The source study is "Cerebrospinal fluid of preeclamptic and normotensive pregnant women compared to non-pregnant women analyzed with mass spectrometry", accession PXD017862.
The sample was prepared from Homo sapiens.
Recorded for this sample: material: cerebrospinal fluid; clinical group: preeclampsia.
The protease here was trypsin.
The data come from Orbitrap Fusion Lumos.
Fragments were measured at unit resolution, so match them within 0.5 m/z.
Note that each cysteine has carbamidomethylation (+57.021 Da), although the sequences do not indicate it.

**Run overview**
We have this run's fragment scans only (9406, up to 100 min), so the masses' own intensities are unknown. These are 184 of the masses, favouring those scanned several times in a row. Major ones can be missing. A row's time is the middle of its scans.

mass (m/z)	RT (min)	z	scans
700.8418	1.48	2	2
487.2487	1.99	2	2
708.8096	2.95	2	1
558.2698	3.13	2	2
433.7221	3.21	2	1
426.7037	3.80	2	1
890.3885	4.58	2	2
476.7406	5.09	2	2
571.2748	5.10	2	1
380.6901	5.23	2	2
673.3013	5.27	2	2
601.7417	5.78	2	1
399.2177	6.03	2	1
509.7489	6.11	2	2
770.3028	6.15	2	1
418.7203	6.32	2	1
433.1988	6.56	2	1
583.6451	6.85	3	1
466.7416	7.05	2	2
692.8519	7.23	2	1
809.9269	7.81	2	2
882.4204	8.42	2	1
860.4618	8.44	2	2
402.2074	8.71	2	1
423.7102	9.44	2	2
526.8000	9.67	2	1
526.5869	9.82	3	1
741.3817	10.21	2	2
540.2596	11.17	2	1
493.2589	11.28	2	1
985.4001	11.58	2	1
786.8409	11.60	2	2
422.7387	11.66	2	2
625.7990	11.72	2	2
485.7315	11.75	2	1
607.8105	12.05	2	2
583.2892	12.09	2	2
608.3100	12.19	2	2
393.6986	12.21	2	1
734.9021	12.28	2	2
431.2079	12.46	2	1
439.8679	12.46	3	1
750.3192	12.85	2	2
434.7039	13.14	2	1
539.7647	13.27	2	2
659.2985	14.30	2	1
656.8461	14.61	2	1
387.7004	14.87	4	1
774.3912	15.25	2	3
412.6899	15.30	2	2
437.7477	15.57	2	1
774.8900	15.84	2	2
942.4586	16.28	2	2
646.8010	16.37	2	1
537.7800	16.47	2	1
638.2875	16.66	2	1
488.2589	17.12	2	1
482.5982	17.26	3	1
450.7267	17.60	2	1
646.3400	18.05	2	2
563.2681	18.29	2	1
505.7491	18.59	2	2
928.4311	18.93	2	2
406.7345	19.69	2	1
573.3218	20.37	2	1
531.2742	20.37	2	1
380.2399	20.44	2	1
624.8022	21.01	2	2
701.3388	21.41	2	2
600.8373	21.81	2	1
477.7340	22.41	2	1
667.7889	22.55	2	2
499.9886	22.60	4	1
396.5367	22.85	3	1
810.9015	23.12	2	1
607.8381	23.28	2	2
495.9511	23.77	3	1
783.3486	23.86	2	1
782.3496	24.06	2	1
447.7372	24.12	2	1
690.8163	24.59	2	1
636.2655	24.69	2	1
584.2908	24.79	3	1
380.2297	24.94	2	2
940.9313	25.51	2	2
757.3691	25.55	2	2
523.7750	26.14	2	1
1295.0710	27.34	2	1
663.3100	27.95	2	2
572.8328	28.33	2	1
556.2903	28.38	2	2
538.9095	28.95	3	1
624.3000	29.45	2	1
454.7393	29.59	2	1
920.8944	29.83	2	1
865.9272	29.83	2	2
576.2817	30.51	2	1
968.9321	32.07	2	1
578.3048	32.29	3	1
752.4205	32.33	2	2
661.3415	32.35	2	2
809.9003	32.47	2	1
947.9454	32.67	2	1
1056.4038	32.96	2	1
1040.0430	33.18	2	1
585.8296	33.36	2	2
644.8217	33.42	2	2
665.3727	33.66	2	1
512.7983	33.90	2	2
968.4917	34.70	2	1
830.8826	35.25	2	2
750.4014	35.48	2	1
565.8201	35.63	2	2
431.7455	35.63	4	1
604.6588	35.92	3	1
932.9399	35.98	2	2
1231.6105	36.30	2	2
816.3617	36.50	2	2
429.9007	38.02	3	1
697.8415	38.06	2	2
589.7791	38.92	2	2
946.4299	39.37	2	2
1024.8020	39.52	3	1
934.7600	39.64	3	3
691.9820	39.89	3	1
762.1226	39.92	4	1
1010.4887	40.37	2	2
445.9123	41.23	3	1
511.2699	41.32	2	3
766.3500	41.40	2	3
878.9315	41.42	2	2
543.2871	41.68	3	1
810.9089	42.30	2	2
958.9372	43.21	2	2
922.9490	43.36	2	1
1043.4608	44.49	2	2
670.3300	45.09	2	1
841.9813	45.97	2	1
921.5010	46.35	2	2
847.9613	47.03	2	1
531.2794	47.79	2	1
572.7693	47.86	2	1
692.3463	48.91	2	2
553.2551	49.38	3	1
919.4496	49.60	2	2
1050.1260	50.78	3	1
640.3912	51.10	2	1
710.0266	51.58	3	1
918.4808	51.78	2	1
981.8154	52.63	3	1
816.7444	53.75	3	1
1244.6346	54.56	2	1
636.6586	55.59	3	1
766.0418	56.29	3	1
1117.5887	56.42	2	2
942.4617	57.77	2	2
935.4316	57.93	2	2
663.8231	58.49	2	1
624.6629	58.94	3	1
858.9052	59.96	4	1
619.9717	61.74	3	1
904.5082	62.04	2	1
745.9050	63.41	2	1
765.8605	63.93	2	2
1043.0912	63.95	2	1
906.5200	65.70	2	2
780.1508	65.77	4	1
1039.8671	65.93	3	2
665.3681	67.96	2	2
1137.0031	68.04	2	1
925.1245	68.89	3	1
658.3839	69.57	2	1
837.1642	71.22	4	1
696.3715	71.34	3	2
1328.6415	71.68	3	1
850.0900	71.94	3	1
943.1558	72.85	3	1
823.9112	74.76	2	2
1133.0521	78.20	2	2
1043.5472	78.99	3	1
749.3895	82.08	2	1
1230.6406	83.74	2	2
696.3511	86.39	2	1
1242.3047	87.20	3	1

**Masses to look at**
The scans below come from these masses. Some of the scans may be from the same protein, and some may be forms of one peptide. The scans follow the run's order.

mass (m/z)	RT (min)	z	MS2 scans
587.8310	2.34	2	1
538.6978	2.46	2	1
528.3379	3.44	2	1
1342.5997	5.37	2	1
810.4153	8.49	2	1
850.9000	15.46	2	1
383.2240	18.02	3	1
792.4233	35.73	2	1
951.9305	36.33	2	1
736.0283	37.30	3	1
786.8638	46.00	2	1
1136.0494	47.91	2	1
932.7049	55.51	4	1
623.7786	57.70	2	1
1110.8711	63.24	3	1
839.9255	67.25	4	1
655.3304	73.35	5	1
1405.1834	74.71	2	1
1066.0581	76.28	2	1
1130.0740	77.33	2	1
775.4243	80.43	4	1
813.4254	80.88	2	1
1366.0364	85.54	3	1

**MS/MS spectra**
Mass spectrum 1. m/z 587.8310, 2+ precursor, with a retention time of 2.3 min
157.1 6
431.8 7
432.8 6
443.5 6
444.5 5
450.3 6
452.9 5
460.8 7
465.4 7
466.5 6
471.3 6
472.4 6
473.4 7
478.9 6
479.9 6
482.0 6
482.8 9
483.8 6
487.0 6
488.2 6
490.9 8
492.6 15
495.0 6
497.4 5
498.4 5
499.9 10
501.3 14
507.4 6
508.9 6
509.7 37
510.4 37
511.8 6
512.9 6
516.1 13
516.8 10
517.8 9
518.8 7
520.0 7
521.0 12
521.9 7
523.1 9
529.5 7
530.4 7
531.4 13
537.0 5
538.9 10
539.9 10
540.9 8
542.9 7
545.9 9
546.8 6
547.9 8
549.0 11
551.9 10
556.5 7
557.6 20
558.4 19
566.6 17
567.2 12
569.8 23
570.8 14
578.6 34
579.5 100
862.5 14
Ion assignments: 157.1 y1-H2O | 465.4 b5 | 497.4 y4 | 509.7 y10^2 | 578.6 parent-H2O^2
ID: RPPGGGRPQPR - very high, 98%
From: Neural proliferation differentiation and control protein 1 (NPDC1, Q9NQX5)

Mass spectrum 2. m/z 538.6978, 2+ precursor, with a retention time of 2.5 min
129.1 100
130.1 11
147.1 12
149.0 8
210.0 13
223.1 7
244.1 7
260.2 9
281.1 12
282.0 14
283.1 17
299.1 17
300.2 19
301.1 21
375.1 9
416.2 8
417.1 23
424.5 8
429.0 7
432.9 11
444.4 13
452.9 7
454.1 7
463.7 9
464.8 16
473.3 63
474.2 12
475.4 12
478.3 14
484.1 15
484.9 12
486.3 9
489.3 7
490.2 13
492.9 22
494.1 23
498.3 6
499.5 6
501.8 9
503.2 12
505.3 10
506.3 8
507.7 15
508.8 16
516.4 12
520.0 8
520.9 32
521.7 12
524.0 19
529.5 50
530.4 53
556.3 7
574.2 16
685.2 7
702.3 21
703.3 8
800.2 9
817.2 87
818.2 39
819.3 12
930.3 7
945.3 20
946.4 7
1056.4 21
Ion assignments: 129.1 y1-H2O | 147.1 y1 | 283.1 b3-H2O | 301.1 b3 | 444.4 y3 | 473.3 b5 | 474.2 b5 iso1 | 529.5 parent-H2O^2 | 702.3 y5-NH3 | 703.3 y5-NH3 iso1
ID: QGDGDCHCK - high, 95%
From: Laminin subunit alpha-3 (LAMA3, Q16787)

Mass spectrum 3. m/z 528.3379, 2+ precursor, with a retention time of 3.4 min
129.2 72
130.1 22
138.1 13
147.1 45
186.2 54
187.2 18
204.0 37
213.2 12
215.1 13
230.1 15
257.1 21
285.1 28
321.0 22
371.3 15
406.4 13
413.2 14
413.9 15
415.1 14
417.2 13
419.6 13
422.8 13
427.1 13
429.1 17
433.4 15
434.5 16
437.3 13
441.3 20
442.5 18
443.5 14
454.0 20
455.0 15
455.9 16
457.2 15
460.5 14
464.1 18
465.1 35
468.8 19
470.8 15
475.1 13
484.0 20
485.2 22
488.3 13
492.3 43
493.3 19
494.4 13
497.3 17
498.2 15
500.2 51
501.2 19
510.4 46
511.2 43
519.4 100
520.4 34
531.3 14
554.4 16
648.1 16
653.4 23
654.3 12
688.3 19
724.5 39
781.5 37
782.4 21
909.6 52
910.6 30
Ion assignments: 129.2 y1-H2O | 147.1 y1 | 437.3 b4-H2O | 519.4 parent-H2O^2 | 554.4 b5 | 653.4 b6 | 654.3 b6 iso1 | 724.5 b7 | 781.5 b8 | 782.4 b8 iso1 | 909.6 b9 | 910.6 b9 iso1
ID: ARVQVVAGKK - very low, 30%; or ELLRLAGRK - very low, 10%; or none of these - low, 60%
From: Kininogen-1 (KNG1, P01042), if the peptide is right

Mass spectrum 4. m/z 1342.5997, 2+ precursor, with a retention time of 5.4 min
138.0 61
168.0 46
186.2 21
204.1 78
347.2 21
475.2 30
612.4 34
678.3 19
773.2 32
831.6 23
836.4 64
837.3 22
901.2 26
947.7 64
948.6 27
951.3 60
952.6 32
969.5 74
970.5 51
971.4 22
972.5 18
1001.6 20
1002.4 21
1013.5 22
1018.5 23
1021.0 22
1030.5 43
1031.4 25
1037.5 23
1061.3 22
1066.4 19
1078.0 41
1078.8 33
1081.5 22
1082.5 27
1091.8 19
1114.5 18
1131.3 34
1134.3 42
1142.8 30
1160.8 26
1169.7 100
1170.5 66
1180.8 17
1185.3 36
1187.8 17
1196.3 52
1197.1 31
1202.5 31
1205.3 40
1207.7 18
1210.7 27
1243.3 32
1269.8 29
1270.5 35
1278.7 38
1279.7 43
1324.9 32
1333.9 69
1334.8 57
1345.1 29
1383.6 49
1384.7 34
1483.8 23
Ion assignments: 347.2 y3 | 475.2 y4 | 612.4 y5 | 773.2 b7 | 836.4 y7 | 837.3 y7 iso1 | 901.2 b8 | 951.3 y8 | 1002.4 a9 | 1013.5 b9-NH3 | 1021.0 y18^2 | 1030.5 b9 | 1031.4 b9 iso1 | 1066.4 y9 | 1078.0 y19^2 | 1114.5 b10-NH3 | 1131.3 b10 | 1142.8 y20^2 | 1169.7 b21^2 | 1202.5 b11 | 1205.3 b22^2 | 1269.8 b23^2 | 1333.9 parent-H2O^2 | 1383.6 y12 | 1384.7 y12 iso1
ID: AEAEENEKETAVSTEDDSHHKAEK - very high, 99%
From: SPARC-like protein 1 (SPARCL1, Q14515)

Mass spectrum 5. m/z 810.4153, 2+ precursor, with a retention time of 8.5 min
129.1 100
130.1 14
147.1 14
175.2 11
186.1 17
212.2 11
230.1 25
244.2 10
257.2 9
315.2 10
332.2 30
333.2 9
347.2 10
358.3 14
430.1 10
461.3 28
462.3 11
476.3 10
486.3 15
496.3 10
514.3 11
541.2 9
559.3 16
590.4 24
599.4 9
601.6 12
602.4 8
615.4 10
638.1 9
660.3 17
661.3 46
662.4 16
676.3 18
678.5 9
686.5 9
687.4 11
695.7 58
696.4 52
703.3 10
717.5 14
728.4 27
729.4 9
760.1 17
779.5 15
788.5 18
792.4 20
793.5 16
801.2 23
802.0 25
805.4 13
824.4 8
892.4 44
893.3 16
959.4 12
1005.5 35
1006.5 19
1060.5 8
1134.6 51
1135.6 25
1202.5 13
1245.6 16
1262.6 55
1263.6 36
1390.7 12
Ion assignments: 129.1 y1-H2O | 147.1 y1 | 358.3 b4 | 476.3 y4 | 486.3 b5 | 590.4 y5 | 615.4 b6 | 660.3 y12^2 | 661.3 y6 | 662.4 y6 iso1 | 959.4 b9 | 1005.5 y9 | 1006.5 y9 iso1 | 1134.6 y10 | 1135.6 y10 iso1 | 1245.6 y11-NH3 | 1262.6 y11 | 1263.6 y11 iso1
ID: AKTGQEESKANIESK - very high, 98%
From: Disintegrin and metalloproteinase domain-containing protein 30 (ADAM30, Q9UKF2)

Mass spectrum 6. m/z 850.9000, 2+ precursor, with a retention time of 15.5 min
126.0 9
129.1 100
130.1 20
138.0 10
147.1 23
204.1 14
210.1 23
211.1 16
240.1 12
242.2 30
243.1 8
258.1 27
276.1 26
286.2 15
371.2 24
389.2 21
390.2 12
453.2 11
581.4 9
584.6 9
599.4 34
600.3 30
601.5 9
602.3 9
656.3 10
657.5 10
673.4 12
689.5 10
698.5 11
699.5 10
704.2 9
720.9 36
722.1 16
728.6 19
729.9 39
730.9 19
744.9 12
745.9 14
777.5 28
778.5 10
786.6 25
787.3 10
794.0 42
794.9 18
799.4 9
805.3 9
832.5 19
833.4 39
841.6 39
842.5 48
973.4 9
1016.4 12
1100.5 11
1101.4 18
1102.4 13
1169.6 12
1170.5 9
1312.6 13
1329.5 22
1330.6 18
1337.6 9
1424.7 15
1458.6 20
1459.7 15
Ion assignments: 258.1 y2-H2O | 276.1 y2 | 390.2 y3 or b3 | 656.3 y11^2 or b11^2 | 720.9 y12-H2O^2 | 729.9 y12^2 | 833.4 b7 | 841.6 parent-H2O^2 | 1458.6 y12 | 1459.7 y12 iso1
ID: KNM(+15.99)IENSYLSDNTR - very high, 99%
From: Rho GTPase-activating protein 5 (ARHGAP5, Q13017)

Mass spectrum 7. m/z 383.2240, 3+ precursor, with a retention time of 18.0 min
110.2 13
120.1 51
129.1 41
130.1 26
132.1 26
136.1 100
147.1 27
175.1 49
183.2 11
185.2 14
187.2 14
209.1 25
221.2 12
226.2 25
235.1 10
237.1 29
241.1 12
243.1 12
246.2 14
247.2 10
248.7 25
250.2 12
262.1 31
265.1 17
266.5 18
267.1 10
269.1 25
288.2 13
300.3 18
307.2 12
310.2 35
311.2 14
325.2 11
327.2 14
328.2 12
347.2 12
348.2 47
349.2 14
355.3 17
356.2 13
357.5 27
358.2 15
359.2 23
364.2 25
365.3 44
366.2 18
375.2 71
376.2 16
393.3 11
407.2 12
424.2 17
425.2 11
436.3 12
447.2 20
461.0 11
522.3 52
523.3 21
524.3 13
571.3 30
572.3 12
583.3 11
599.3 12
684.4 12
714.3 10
Ion assignments: 110.2 immonium H | 120.1 immonium F | 129.1 y1-H2O | 136.1 immonium Y | 147.1 y1 | 183.2 b3^2 | 310.2 y2 | 347.2 b3-H2O | 348.2 b3-NH3 | 365.3 b3 | 424.2 y3 | 461.0 y7^2 | 571.3 y4 | 572.3 y4 iso1 | 684.4 y5
ID: KVHVIFNYK - high, 85%; or (+42.01)-LHAAIARPEK - very low, 10%
From: Calreticulin (CALR, P27797)

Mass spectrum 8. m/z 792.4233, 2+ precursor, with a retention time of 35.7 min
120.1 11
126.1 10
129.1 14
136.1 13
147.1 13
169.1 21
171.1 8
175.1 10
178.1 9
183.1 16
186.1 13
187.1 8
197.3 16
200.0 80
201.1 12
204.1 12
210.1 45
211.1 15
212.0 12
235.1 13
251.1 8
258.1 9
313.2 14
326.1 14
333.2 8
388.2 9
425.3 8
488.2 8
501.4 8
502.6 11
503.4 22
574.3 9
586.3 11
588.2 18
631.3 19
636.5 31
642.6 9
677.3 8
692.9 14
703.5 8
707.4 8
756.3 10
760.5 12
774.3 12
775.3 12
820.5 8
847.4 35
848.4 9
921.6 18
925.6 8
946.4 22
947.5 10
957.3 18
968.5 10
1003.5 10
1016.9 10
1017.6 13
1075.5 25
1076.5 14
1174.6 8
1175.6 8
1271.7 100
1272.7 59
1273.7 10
Ion assignments: 175.1 y1 | 183.1 b2-NH3 | 200.0 b2 | 258.1 y2-H2O | 313.2 b3 | 333.2 y3 | 503.4 y5 | 574.3 y6 | 631.3 y7 | 636.5 y13^2 | 692.9 y14^2 | 760.5 y8 | 847.4 y9 | 848.4 y9 iso1 | 946.4 y10 | 947.5 y10 iso1 | 1075.5 y11 | 1076.5 y11 iso1 | 1174.6 y12 | 1271.7 y13 | 1272.7 y13 iso1
ID: AQIPVEVSEGAAVGTR - very high, 99%
From: Protocadherin-8 (PCDH8, O95206)

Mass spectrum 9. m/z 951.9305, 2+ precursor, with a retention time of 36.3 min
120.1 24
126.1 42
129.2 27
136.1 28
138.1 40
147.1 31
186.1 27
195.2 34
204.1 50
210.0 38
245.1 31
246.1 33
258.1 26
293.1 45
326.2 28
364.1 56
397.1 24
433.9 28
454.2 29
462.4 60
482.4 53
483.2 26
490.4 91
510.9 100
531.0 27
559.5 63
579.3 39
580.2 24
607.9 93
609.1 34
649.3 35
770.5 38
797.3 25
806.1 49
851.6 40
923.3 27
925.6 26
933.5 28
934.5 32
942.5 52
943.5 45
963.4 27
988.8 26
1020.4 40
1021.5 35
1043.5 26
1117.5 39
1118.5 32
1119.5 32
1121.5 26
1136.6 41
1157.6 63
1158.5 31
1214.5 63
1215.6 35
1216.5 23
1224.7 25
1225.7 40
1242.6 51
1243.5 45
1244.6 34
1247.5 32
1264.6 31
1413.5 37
Ion assignments: 120.1 immonium F | 129.2 y1-H2O | 147.1 y1 | 246.1 y2 | 293.1 b2 | 364.1 b3 | 490.4 y4 | 770.5 y12^2 | 806.1 y13^2 | 933.5 a8 | 942.5 y7 | 1121.5 b9 | 1136.6 y9 | 1264.6 y10 | 1413.5 b11
ID: YEAFQQGHCYEPFVK - very high, 99%
From: Seizure protein 6 homolog (SEZ6, Q53EL9)

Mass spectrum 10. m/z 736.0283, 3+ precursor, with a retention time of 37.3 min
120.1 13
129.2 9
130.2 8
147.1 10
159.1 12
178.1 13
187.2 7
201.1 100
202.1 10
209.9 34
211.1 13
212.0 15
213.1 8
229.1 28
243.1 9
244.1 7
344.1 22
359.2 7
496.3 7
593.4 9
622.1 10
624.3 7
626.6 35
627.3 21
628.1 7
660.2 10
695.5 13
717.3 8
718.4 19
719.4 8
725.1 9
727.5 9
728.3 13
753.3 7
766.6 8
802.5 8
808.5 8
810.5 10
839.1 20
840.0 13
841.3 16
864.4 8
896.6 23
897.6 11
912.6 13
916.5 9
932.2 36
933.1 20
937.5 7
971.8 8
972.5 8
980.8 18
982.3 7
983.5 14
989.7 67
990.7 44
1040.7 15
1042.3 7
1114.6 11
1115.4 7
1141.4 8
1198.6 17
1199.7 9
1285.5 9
Ion assignments: 129.2 y1-H2O | 147.1 y1 | 201.1 a2 | 229.1 b2 | 243.1 y2-NH3 | 344.1 b3 | 359.2 y3 | 496.3 y4 | 624.3 y5 | 626.6 b13-H2O^2 | 660.2 y19^3 | 695.5 y6 | 725.1 y13^2 | 753.3 y14^2 | 808.5 y7 | 810.5 y15^2 | 839.1 y16^2 | 896.6 y17^2 | 932.2 y18^2 | 937.5 y8 | 989.7 y19^2 | 1198.6 y11 | 1199.7 y11 iso1
ID: DLDADGNGHLSSSELAQHVLK - very high, 99%
From: Follistatin-related protein 4 (FSTL4, Q6MZW2)

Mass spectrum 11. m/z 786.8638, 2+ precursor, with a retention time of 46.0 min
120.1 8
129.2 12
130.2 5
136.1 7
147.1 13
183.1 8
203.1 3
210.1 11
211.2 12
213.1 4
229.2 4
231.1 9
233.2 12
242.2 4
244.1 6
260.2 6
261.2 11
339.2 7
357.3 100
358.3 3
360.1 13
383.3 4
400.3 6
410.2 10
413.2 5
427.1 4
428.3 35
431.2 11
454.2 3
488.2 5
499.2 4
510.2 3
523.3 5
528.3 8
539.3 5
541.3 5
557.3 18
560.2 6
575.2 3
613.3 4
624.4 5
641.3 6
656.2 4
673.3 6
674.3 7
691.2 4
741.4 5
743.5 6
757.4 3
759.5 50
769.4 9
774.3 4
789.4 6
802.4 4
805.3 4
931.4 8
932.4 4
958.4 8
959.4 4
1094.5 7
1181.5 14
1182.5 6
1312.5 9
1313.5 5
Ion assignments: 120.1 immonium F | 136.1 immonium Y | 233.2 a2 | 261.2 b2 | 383.3 y3-NH3 | 400.3 y3 | 560.2 y4 | 624.4 b5-H2O | 656.2 y5-NH3 | 673.3 y5 | 802.4 y6 | 931.4 y7 | 932.4 y7 iso1 | 1094.5 y8 | 1181.5 y9 | 1182.5 y9 iso1 | 1312.5 y10 | 1313.5 y10 iso1
ID: IFMSYEEICPQR - high, 90%
From: Follistatin-related protein 4 (FSTL4, Q6MZW2)

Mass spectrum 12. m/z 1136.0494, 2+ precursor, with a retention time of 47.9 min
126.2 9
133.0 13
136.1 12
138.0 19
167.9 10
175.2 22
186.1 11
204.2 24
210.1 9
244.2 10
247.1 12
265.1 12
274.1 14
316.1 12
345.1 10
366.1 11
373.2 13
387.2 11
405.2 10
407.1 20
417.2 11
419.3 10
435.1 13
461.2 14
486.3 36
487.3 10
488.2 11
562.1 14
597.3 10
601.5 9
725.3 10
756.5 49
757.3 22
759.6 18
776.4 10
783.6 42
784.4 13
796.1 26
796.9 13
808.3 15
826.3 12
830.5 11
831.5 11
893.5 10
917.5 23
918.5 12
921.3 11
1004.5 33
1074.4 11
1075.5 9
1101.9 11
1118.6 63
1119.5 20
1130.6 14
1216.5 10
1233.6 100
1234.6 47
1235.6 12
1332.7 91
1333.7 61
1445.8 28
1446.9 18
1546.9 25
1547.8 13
Ion assignments: 175.2 y1 | 247.1 b2-H2O | 265.1 b2 | 274.1 y2 | 373.2 y3 | 407.1 b3-H2O | 486.3 y4 | 487.3 y4 iso1 | 597.3 b5 | 601.5 y5 | 725.3 b6 | 759.6 y7 | 808.3 b7-H2O | 826.3 b7 | 830.5 y8 | 917.5 y9 | 918.5 y9 iso1 | 921.3 b8-H2O | 1004.5 y10 | 1118.6 y11 | 1119.5 y11 iso1 | 1216.5 y12-NH3 | 1233.6 y12 | 1234.6 y12 iso1 | 1332.7 y13 | 1333.7 y13 iso1 | 1445.8 y14 | 1446.9 y14 iso1 | 1546.9 y15 | 1547.8 y15 iso1
ID: YTCTAQTIVDNSSASADLVVR - very high, 99%
From: Contactin-1 (CNTN1, Q12860)

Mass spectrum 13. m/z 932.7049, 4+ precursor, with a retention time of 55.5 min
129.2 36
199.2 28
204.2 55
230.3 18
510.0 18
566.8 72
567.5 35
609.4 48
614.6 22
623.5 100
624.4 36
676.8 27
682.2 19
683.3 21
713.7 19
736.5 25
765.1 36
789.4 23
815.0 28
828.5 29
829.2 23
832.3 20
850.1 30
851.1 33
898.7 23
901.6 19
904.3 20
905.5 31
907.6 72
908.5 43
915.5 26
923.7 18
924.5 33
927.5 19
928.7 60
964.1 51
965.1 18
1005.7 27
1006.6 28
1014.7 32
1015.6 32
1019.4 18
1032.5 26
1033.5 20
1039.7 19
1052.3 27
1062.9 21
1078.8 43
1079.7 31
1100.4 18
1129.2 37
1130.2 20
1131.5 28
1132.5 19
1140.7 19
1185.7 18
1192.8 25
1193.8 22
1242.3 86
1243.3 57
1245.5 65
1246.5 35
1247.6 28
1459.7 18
Ion assignments: 129.2 y1-H2O | 199.2 a2 | 204.2 y2 | 510.0 b8^2 | 623.5 b10^2 or y10^2 | 676.8 b18^3 | 736.5 b12^2 | 765.1 b13^2 | 789.4 y6 | 828.5 y22^3 or b22^3 | 850.1 b15^2 | 851.1 y14^2 | 901.6 y15^2 | 904.3 y7 | 907.6 b16^2 | 964.1 b17^2 | 1005.7 b18-H2O^2 | 1014.7 b18^2 | 1032.5 y8 | 1033.5 y8 iso1 | 1078.8 b19^2 | 1100.4 y19^2 | 1129.2 y20^2 | 1131.5 y9 | 1192.8 b21^2 | 1242.3 b22^2 or y22^2 | 1245.5 y10 or b10 | 1459.7 y12
ID: ILKDHNCHNLPEGVADLTQIDVNVQDHFWDGK - very high, 99%
From: Scrapie-responsive protein 1 (SCRG1, O75711)

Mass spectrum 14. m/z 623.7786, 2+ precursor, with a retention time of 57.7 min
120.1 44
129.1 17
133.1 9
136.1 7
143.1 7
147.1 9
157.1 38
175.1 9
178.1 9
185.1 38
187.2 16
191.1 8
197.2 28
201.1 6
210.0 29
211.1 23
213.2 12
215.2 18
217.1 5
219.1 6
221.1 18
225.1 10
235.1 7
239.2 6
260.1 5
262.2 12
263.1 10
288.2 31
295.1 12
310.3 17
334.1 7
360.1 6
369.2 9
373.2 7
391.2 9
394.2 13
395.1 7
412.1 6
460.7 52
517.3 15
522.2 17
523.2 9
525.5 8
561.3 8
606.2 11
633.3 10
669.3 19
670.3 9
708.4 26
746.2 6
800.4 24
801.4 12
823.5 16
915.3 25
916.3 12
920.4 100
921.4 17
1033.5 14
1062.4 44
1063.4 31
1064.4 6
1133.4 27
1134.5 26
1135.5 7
Ion assignments: 120.1 immonium F | 129.1 y1-H2O | 147.1 y1 | 157.1 a2 | 185.1 b2 | 262.2 y2 | 373.2 y3-H2O | 391.2 y3 | 522.2 y4 | 561.3 b5-NH3 | 669.3 y5 | 670.3 y5 iso1 | 800.4 y6 | 801.4 y6 iso1 | 915.3 y7 | 916.3 y7 iso1 | 1062.4 y8 | 1063.4 y8 iso1 | 1133.4 y9
ID: IAFDMFMEDK - very high, 99%
From: Reelin (RELN, P78509)

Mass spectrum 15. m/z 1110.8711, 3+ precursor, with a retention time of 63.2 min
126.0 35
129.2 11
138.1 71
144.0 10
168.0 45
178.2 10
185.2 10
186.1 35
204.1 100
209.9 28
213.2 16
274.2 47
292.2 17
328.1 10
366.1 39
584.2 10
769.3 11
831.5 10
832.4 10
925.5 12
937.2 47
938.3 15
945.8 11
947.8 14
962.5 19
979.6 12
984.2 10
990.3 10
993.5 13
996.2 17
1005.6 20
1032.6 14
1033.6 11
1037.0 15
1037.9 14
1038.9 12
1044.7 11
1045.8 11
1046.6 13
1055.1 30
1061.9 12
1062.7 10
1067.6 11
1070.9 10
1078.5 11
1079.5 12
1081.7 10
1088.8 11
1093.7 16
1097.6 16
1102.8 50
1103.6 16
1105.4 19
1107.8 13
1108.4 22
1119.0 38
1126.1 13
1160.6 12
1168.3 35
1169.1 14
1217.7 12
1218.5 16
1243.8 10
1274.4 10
Ion assignments: 213.2 b2 | 328.1 b3 | 584.2 b6 | 769.3 b8 | 832.4 y8 | 937.2 y18^2 | 945.8 y9 | 979.6 b19^2 or b10-NH3 | 993.5 y19^2 | 1032.6 y10 | 1033.6 y10 iso1 | 1037.0 y20^2 | 1067.6 b21-H2O^2 or a11 | 1078.5 b11-NH3 | 1119.0 y21^2 | 1168.3 y22^2 | 1217.7 y23^2
ID: DPDQGANAQVVYSLPDSAEGHFSIDATTGVIR - high, 90%
From: Protocadherin Fat 2 (FAT2, Q9NYQ8)

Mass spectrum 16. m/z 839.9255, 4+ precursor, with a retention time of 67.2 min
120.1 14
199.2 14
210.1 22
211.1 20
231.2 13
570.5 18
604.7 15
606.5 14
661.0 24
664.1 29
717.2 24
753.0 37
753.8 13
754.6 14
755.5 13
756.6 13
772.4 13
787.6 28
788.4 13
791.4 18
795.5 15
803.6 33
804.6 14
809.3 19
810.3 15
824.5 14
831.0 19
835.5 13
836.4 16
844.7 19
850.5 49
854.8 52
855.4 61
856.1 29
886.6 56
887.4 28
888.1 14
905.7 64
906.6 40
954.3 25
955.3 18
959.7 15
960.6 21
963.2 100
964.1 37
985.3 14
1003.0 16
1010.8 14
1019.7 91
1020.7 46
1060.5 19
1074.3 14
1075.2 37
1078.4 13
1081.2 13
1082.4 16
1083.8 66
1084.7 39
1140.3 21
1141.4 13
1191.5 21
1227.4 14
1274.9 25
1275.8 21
Ion assignments: 120.1 immonium F | 231.2 b2-H2O | 570.5 y14^3 | 606.5 y9^2 | 664.1 y10^2 | 791.4 b7-H2O | 809.3 b7 | 835.5 parent-H2O^4 | 850.5 y22^3 | 855.4 y14^2 | 905.7 y15^2 | 963.2 y16^2 | 1019.7 y17^2 | 1060.5 b10-H2O | 1078.4 b10 | 1083.8 y18^2 | 1140.3 y19^2 | 1191.5 b11 | 1274.9 y22^2
ID: FTLSCAEPATLQLDTPVADDRWHMVLLTR - high, 90%
From: Neurexin-2 (NRXN2, Q9P2S2)

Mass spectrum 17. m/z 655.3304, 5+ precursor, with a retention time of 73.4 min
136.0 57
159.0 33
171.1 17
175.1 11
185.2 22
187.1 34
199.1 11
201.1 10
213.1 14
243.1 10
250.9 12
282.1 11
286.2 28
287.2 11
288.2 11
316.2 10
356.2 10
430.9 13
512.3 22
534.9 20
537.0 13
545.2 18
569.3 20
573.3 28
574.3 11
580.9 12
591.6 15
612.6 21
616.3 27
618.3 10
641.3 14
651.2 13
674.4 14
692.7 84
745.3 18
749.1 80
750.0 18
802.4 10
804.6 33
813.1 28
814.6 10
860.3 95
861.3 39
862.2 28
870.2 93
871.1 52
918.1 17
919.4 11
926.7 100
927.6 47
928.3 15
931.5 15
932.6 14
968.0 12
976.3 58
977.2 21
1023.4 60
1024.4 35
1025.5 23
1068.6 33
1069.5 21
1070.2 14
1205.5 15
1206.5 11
Ion assignments: 136.0 immonium Y | 175.1 y1 | 185.2 b2 | 286.2 b3 | 512.3 b10^2 | 674.4 y7 | 745.3 y8 | 1023.4 b10 | 1024.4 b10 iso1
ID: AITSAQGEHQINQIALSPSGTM(+15.99)LYAASGNAVR - high, 90%
From: Kinesin-like protein KIF21B (KIF21B, O75037)

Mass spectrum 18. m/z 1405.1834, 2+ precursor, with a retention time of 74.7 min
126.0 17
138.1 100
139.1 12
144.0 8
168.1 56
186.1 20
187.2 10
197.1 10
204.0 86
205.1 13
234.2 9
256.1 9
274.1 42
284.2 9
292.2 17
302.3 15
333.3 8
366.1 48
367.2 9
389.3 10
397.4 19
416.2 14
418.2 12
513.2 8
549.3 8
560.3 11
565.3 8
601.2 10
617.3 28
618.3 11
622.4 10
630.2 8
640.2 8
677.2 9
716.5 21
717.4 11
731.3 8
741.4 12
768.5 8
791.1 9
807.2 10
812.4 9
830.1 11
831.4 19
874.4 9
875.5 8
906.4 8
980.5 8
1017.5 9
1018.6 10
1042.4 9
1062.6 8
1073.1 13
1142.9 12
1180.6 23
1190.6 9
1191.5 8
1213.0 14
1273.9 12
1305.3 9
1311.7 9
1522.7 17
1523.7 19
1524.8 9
Ion assignments: 234.2 y2 | 274.1 a3 | 284.2 b3-H2O | 333.3 y3 | 560.3 y5 | 617.3 y6 | 618.3 y6 iso1 | 716.5 y7 | 717.4 y7 iso1 | 731.3 b7-H2O | 831.4 y8 | 1017.5 y9 | 1180.6 y10 | 1305.3 y24^2 | 1311.7 y11 | 1522.7 y13 | 1523.7 y13 iso1
ID: SITLSCSVAGDPVPNMYWDVGNLVSK - high, 90%
From: BDNF/NT-3 growth factors receptor (NTRK2, Q16620)

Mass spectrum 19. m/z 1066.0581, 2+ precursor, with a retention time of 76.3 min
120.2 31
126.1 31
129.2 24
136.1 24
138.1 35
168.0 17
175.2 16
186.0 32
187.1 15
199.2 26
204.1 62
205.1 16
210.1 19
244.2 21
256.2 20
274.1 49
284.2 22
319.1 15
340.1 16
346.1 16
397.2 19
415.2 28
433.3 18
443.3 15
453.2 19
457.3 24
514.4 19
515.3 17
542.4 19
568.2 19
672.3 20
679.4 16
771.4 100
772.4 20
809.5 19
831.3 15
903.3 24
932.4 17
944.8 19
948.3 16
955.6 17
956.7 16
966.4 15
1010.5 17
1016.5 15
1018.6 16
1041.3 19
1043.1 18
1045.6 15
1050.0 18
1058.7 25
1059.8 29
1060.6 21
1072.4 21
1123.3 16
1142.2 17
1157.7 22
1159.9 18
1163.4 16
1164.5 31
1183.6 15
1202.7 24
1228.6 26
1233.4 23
Ion assignments: 120.2 immonium F | 186.0 y2-H2O | 199.2 b2 | 204.1 y2 | 319.1 y3 | 346.1 b3 | 415.2 b4-H2O or y4-NH3 | 433.3 b4 | 514.4 b5-H2O | 771.4 y7 | 772.4 y7 iso1 | 903.3 b8 | 1058.7 y10 | 1157.7 y11 | 1228.6 y12
ID: TPFSVGWQAVSTVPELIDGK - very high, 99%
From: Contactin-4 (CNTN4, Q8IWV2)

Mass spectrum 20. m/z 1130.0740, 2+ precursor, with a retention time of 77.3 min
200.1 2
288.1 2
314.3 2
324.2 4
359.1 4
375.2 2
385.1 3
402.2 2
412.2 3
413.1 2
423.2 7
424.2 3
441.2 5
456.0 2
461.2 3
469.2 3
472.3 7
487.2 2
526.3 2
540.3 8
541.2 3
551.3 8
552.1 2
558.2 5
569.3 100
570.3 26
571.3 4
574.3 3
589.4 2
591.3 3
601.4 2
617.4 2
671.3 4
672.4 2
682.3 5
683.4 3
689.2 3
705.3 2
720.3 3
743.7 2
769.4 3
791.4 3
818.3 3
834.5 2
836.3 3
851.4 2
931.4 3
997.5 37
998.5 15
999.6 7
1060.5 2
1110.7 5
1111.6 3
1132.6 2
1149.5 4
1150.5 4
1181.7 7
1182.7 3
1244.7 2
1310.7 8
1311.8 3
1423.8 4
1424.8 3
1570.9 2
Ion assignments: 288.1 b3 | 359.1 b4 | 375.2 y3 | 402.2 a5 | 412.2 b5-H2O | 469.2 b6-H2O | 472.3 y4 | 487.2 b6 | 540.3 b7-H2O | 551.3 y5-H2O | 552.1 y5-H2O iso1 | 558.2 b7 | 569.3 y5 | 570.3 y5 iso1 | 591.3 y11^2 | 671.3 b8-H2O | 682.3 y6 | 683.4 y6 iso1 | 689.2 b8 | 769.4 y7 | 818.3 b9-H2O | 836.3 b9 | 931.4 b10-H2O | 997.5 y9 | 998.5 y9 iso1 | 1060.5 b11-H2O | 1110.7 y10 | 1111.6 y10 iso1 | 1149.5 b12 | 1150.5 b12 iso1 | 1181.7 y11 | 1182.7 y11 iso1 | 1244.7 b13-H2O | 1310.7 y12 | 1311.8 y12 iso1 | 1423.8 y13 | 1424.8 y13 iso1 | 1570.9 y14
ID: GTEAAGAMFLEAIPMSIPPEVK - very high, 99%
From: Alpha-1-antitrypsin (SERPINA1, P01009)

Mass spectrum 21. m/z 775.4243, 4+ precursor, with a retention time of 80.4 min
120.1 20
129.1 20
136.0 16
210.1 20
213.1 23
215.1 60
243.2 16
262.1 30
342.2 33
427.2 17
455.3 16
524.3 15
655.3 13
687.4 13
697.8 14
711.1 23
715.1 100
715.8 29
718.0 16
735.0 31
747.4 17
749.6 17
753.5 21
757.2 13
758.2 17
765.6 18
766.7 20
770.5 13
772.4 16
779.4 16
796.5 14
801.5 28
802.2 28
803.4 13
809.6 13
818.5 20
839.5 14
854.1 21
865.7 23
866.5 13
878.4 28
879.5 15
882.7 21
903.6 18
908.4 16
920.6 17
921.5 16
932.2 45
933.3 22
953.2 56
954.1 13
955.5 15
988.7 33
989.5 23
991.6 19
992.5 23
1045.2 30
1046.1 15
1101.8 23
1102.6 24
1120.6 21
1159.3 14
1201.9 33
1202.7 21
Ion assignments: 120.1 immonium F | 215.1 a2 | 243.2 b2 | 262.1 y2 | 455.3 b4 | 524.3 y4 | 735.0 y19^3 | 753.5 y6 | 818.5 y13^2 | 854.1 y14^2 | 865.7 b16-H2O^2 | 903.6 y15^2 | 908.4 b24^3 | 932.2 y16^2 | 953.2 y25^3 | 988.7 y17^2 | 992.5 b9-H2O | 1045.2 y18^2 | 1101.8 y19^2 | 1201.9 y21^2
ID: EIPDEISILLLGVAHFKGQWVTKFDSR - very high, 99%
From: Pigment epithelium-derived factor (SERPINF1, P36955)

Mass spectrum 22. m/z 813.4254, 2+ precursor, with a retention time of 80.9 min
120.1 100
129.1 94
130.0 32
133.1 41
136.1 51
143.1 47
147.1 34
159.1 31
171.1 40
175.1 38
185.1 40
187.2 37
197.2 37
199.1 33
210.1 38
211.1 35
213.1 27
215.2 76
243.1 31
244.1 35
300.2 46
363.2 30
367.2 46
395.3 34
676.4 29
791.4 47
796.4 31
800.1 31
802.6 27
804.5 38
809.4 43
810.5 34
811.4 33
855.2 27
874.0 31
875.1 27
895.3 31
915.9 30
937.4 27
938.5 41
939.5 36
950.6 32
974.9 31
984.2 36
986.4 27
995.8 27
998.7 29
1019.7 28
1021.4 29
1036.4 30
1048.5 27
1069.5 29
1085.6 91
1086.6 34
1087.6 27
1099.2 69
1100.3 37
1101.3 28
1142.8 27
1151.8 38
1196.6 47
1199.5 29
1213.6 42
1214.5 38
Ion assignments: 120.1 immonium F | 129.1 y1-H2O | 147.1 y1 | 215.2 a2 | 243.1 b2 | 300.2 b3 | 363.2 y3 | 395.3 b4-H2O | 676.4 y6 | 791.4 y7 | 804.5 parent-H2O^2 | 938.5 y8 | 950.6 b8 | 1085.6 y9 | 1086.6 y9 iso1 | 1213.6 y10 | 1214.5 y10 iso1
ID: EIGIQFFDSLLDTK - very high, 99%
From: Granulocyte-macrophage colony-stimulating factor receptor subunit alpha (CSF2RA, P15509)

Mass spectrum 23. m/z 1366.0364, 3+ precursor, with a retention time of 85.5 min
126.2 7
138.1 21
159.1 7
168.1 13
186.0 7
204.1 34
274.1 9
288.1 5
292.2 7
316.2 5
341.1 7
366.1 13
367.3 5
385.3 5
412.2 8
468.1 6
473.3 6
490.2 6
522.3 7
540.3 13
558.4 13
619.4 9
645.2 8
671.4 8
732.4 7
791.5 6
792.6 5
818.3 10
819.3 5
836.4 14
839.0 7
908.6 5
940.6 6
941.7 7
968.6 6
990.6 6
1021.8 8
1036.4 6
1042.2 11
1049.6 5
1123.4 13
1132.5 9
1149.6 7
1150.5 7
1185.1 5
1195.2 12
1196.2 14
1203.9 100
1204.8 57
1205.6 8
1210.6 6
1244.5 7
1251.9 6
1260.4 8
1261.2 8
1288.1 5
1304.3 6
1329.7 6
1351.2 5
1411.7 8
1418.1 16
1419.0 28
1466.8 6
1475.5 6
Relative to scan 20, the neutral mass is about 1836.95 Da heavier. Shared peaks include that scan's b3, b7, b9 and b12.
Ion assignments: 159.1 b2 | 288.1 b3 | 341.1 b4-H2O | 412.2 b5-H2O | 473.3 y4-NH3 | 490.2 y4 | 540.3 b7-H2O | 558.4 b7 | 619.4 y5 | 671.4 b8-H2O | 732.4 y6 | 818.3 b9-H2O | 819.3 b9-H2O iso1 | 836.4 b9 | 1042.2 y17^2 | 1123.4 y9 | 1132.5 b12-NH3 | 1149.6 b12 | 1203.9 y20^2 | 1244.5 b13-H2O | 1260.4 y21^2 | 1418.1 y24^2 | 1466.8 y12
ID: GTEAAGAMFLEAIPMSIPPEVKFNKPFVFLMIEQNTK - high, 90%
From: Alpha-1-antitrypsin (SERPINA1, P01009)

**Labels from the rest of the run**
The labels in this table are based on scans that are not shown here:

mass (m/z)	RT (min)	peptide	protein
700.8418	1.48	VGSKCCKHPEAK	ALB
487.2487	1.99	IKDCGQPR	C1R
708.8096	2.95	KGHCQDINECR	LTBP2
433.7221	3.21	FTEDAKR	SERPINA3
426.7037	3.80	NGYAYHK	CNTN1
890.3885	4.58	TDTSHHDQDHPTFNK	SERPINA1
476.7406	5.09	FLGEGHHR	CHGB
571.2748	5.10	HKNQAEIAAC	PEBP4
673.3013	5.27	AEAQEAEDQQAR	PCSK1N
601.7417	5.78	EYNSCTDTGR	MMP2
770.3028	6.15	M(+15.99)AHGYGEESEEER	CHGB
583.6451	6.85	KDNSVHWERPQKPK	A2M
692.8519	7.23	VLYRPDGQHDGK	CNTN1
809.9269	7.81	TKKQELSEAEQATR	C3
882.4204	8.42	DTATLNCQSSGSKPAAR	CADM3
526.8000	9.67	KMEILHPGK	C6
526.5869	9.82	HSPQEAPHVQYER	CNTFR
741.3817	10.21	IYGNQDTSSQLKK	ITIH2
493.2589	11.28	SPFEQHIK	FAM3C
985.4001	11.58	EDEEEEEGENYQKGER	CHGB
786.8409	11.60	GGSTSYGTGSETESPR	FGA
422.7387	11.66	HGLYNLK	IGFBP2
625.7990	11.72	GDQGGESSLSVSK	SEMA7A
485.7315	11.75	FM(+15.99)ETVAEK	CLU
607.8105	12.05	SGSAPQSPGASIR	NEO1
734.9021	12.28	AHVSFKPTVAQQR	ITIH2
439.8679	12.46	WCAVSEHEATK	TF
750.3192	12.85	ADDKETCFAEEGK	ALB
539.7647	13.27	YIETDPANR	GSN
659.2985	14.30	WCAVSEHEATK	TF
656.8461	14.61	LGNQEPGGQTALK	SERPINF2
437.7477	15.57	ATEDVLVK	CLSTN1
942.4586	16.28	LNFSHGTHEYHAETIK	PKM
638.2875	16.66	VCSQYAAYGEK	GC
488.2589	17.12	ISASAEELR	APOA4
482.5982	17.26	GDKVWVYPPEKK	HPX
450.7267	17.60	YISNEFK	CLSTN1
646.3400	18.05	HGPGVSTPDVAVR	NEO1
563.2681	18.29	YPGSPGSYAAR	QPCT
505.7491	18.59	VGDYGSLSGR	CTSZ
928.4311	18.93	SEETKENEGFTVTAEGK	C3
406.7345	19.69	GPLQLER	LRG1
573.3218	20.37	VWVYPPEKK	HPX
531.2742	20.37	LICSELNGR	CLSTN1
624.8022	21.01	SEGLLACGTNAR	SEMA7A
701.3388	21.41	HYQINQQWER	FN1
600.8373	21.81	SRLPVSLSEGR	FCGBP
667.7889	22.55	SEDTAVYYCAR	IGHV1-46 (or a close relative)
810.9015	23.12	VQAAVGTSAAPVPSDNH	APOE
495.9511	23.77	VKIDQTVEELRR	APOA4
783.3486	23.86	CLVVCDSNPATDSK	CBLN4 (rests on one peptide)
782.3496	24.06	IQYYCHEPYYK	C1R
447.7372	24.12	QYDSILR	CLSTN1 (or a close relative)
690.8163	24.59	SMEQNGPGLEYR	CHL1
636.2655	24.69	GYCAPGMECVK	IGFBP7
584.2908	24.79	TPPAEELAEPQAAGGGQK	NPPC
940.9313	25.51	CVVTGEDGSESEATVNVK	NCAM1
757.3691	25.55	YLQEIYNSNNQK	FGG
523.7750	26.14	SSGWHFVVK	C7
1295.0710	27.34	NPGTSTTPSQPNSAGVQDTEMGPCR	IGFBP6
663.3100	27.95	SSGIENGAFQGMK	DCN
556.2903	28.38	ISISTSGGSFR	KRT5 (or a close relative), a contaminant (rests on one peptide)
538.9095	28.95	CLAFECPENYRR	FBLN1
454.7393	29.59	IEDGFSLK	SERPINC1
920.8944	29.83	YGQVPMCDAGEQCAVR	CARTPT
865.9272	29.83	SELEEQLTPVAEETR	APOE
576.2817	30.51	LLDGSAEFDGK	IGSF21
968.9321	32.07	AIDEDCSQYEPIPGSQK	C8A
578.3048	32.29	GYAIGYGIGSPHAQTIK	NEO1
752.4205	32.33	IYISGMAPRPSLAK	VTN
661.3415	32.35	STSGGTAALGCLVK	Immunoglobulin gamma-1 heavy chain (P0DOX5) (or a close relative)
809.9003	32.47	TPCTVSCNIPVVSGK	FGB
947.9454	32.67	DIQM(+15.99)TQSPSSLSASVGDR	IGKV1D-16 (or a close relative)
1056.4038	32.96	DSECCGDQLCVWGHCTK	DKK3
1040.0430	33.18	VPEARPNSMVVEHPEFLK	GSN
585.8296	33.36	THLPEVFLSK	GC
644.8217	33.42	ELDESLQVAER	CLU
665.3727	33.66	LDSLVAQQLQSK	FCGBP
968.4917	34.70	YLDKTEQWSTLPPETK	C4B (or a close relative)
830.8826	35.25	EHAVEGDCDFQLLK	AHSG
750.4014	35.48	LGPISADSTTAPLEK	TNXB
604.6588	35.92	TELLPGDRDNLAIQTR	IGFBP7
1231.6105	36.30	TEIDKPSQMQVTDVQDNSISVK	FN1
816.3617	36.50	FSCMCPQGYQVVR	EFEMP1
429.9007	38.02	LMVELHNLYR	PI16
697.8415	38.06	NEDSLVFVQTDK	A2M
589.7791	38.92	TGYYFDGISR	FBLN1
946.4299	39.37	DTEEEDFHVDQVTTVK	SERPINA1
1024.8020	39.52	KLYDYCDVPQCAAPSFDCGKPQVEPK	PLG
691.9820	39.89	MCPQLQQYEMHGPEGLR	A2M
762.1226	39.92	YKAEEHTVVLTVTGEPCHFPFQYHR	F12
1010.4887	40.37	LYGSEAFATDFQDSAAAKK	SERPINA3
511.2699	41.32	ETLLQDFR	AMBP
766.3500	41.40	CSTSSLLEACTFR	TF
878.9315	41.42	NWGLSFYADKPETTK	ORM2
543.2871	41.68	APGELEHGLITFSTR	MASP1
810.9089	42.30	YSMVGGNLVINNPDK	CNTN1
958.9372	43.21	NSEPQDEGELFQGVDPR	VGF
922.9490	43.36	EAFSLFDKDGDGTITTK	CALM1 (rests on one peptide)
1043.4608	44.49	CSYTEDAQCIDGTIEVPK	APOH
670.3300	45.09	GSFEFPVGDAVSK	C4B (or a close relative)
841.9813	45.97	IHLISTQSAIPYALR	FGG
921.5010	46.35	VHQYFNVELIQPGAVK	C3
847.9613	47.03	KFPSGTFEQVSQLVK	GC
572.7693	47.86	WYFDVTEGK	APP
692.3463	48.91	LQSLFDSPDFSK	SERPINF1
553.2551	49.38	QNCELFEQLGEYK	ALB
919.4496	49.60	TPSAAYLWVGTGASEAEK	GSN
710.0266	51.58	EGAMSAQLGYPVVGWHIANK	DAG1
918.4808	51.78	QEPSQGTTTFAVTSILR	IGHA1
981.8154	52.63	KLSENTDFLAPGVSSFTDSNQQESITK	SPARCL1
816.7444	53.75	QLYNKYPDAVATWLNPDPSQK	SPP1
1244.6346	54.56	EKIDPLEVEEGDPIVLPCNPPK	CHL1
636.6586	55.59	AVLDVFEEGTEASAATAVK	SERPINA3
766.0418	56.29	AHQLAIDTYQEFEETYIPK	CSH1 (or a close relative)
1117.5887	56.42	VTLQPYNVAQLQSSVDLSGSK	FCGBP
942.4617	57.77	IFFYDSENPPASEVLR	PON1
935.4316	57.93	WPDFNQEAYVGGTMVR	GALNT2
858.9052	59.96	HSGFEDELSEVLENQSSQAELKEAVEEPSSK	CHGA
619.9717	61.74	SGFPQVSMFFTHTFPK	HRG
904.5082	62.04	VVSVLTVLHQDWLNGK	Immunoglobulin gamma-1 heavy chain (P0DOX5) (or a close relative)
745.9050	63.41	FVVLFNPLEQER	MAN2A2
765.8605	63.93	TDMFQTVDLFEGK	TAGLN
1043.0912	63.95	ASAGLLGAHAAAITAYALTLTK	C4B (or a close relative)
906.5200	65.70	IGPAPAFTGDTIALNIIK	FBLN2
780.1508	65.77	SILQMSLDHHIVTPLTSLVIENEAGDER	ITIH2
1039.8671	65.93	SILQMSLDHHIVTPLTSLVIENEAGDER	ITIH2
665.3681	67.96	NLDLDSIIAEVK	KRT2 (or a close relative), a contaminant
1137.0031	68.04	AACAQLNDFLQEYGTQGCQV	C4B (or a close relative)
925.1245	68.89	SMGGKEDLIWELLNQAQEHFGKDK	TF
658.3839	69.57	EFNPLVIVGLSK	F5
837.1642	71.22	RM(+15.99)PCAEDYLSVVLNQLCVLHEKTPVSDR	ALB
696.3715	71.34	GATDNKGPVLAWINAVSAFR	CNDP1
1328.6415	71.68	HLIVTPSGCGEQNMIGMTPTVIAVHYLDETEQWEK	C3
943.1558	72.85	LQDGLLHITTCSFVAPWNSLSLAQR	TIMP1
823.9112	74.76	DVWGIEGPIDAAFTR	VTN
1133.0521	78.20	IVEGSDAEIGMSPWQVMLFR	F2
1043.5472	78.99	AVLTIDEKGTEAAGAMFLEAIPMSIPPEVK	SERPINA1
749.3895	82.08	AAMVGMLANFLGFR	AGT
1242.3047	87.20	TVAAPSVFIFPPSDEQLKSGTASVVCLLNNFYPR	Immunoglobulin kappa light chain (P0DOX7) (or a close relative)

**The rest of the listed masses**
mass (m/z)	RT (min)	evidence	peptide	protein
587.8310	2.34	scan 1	RPPGGGRPQPR	NPDC1
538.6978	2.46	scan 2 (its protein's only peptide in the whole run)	QGDGDCHCK	LAMA3 (rests on one peptide)
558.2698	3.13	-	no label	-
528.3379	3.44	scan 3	ARVQVVAGKK (only a guess)	KNG1, if the peptide is right
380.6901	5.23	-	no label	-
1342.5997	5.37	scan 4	AEAEENEKETAVSTEDDSHHKAEK	SPARCL1
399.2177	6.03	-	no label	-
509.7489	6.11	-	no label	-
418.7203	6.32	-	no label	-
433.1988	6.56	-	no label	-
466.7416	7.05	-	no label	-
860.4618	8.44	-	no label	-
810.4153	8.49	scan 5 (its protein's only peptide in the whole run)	AKTGQEESKANIESK	ADAM30 (rests on one peptide)
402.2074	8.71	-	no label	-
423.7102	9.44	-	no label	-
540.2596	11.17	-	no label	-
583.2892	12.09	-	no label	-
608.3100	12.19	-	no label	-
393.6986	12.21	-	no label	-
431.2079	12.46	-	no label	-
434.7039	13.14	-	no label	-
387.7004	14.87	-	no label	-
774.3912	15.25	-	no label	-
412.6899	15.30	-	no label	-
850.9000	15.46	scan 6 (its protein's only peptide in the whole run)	KNM(+15.99)IENSYLSDNTR	ARHGAP5 (rests on one peptide)
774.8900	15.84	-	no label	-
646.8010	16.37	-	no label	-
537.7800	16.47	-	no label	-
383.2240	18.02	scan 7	KVHVIFNYK	CALR
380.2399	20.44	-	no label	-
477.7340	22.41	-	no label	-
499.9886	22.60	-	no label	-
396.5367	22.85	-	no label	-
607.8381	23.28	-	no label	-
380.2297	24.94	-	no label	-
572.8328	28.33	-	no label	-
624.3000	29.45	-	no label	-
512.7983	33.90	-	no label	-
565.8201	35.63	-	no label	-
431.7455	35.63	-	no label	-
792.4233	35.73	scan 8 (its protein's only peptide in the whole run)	AQIPVEVSEGAAVGTR	PCDH8 (rests on one peptide)
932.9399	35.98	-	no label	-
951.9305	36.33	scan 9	YEAFQQGHCYEPFVK	SEZ6
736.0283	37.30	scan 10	DLDADGNGHLSSSELAQHVLK	FSTL4
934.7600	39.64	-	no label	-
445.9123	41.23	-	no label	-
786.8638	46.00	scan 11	IFMSYEEICPQR	FSTL4
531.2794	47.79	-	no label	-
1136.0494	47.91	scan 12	YTCTAQTIVDNSSASADLVVR	CNTN1
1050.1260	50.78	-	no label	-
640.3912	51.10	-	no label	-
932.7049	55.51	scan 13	ILKDHNCHNLPEGVADLTQIDVNVQDHFWDGK	SCRG1
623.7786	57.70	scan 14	IAFDMFMEDK	RELN
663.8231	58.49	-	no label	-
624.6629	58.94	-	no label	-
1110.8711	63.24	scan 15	DPDQGANAQVVYSLPDSAEGHFSIDATTGVIR	FAT2
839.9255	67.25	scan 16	FTLSCAEPATLQLDTPVADDRWHMVLLTR	NRXN2
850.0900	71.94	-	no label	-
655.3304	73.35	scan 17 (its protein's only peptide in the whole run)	AITSAQGEHQINQIALSPSGTM(+15.99)LYAASGNAVR	KIF21B (rests on one peptide)
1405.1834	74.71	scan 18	SITLSCSVAGDPVPNMYWDVGNLVSK	NTRK2
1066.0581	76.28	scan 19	TPFSVGWQAVSTVPELIDGK	CNTN4
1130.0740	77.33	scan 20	GTEAAGAMFLEAIPMSIPPEVK	SERPINA1
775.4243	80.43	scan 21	EIPDEISILLLGVAHFKGQWVTKFDSR	SERPINF1
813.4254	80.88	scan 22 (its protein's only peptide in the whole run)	EIGIQFFDSLLDTK	CSF2RA (rests on one peptide)
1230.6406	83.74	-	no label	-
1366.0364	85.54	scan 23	GTEAAGAMFLEAIPMSIPPEVKFNKPFVFLMIEQNTK	SERPINA1
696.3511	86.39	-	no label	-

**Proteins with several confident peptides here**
- Scans 10 and 11: 2 peptides of Follistatin-related protein 4 (FSTL4, Q6MZW2). These scans cover residues 185-205 and 482-493 of its 842 residues.
- Scans 20 and 23: 2 peptides of Alpha-1-antitrypsin (SERPINA1, P01009). These scans cover residues 368-404 of its 418 residues.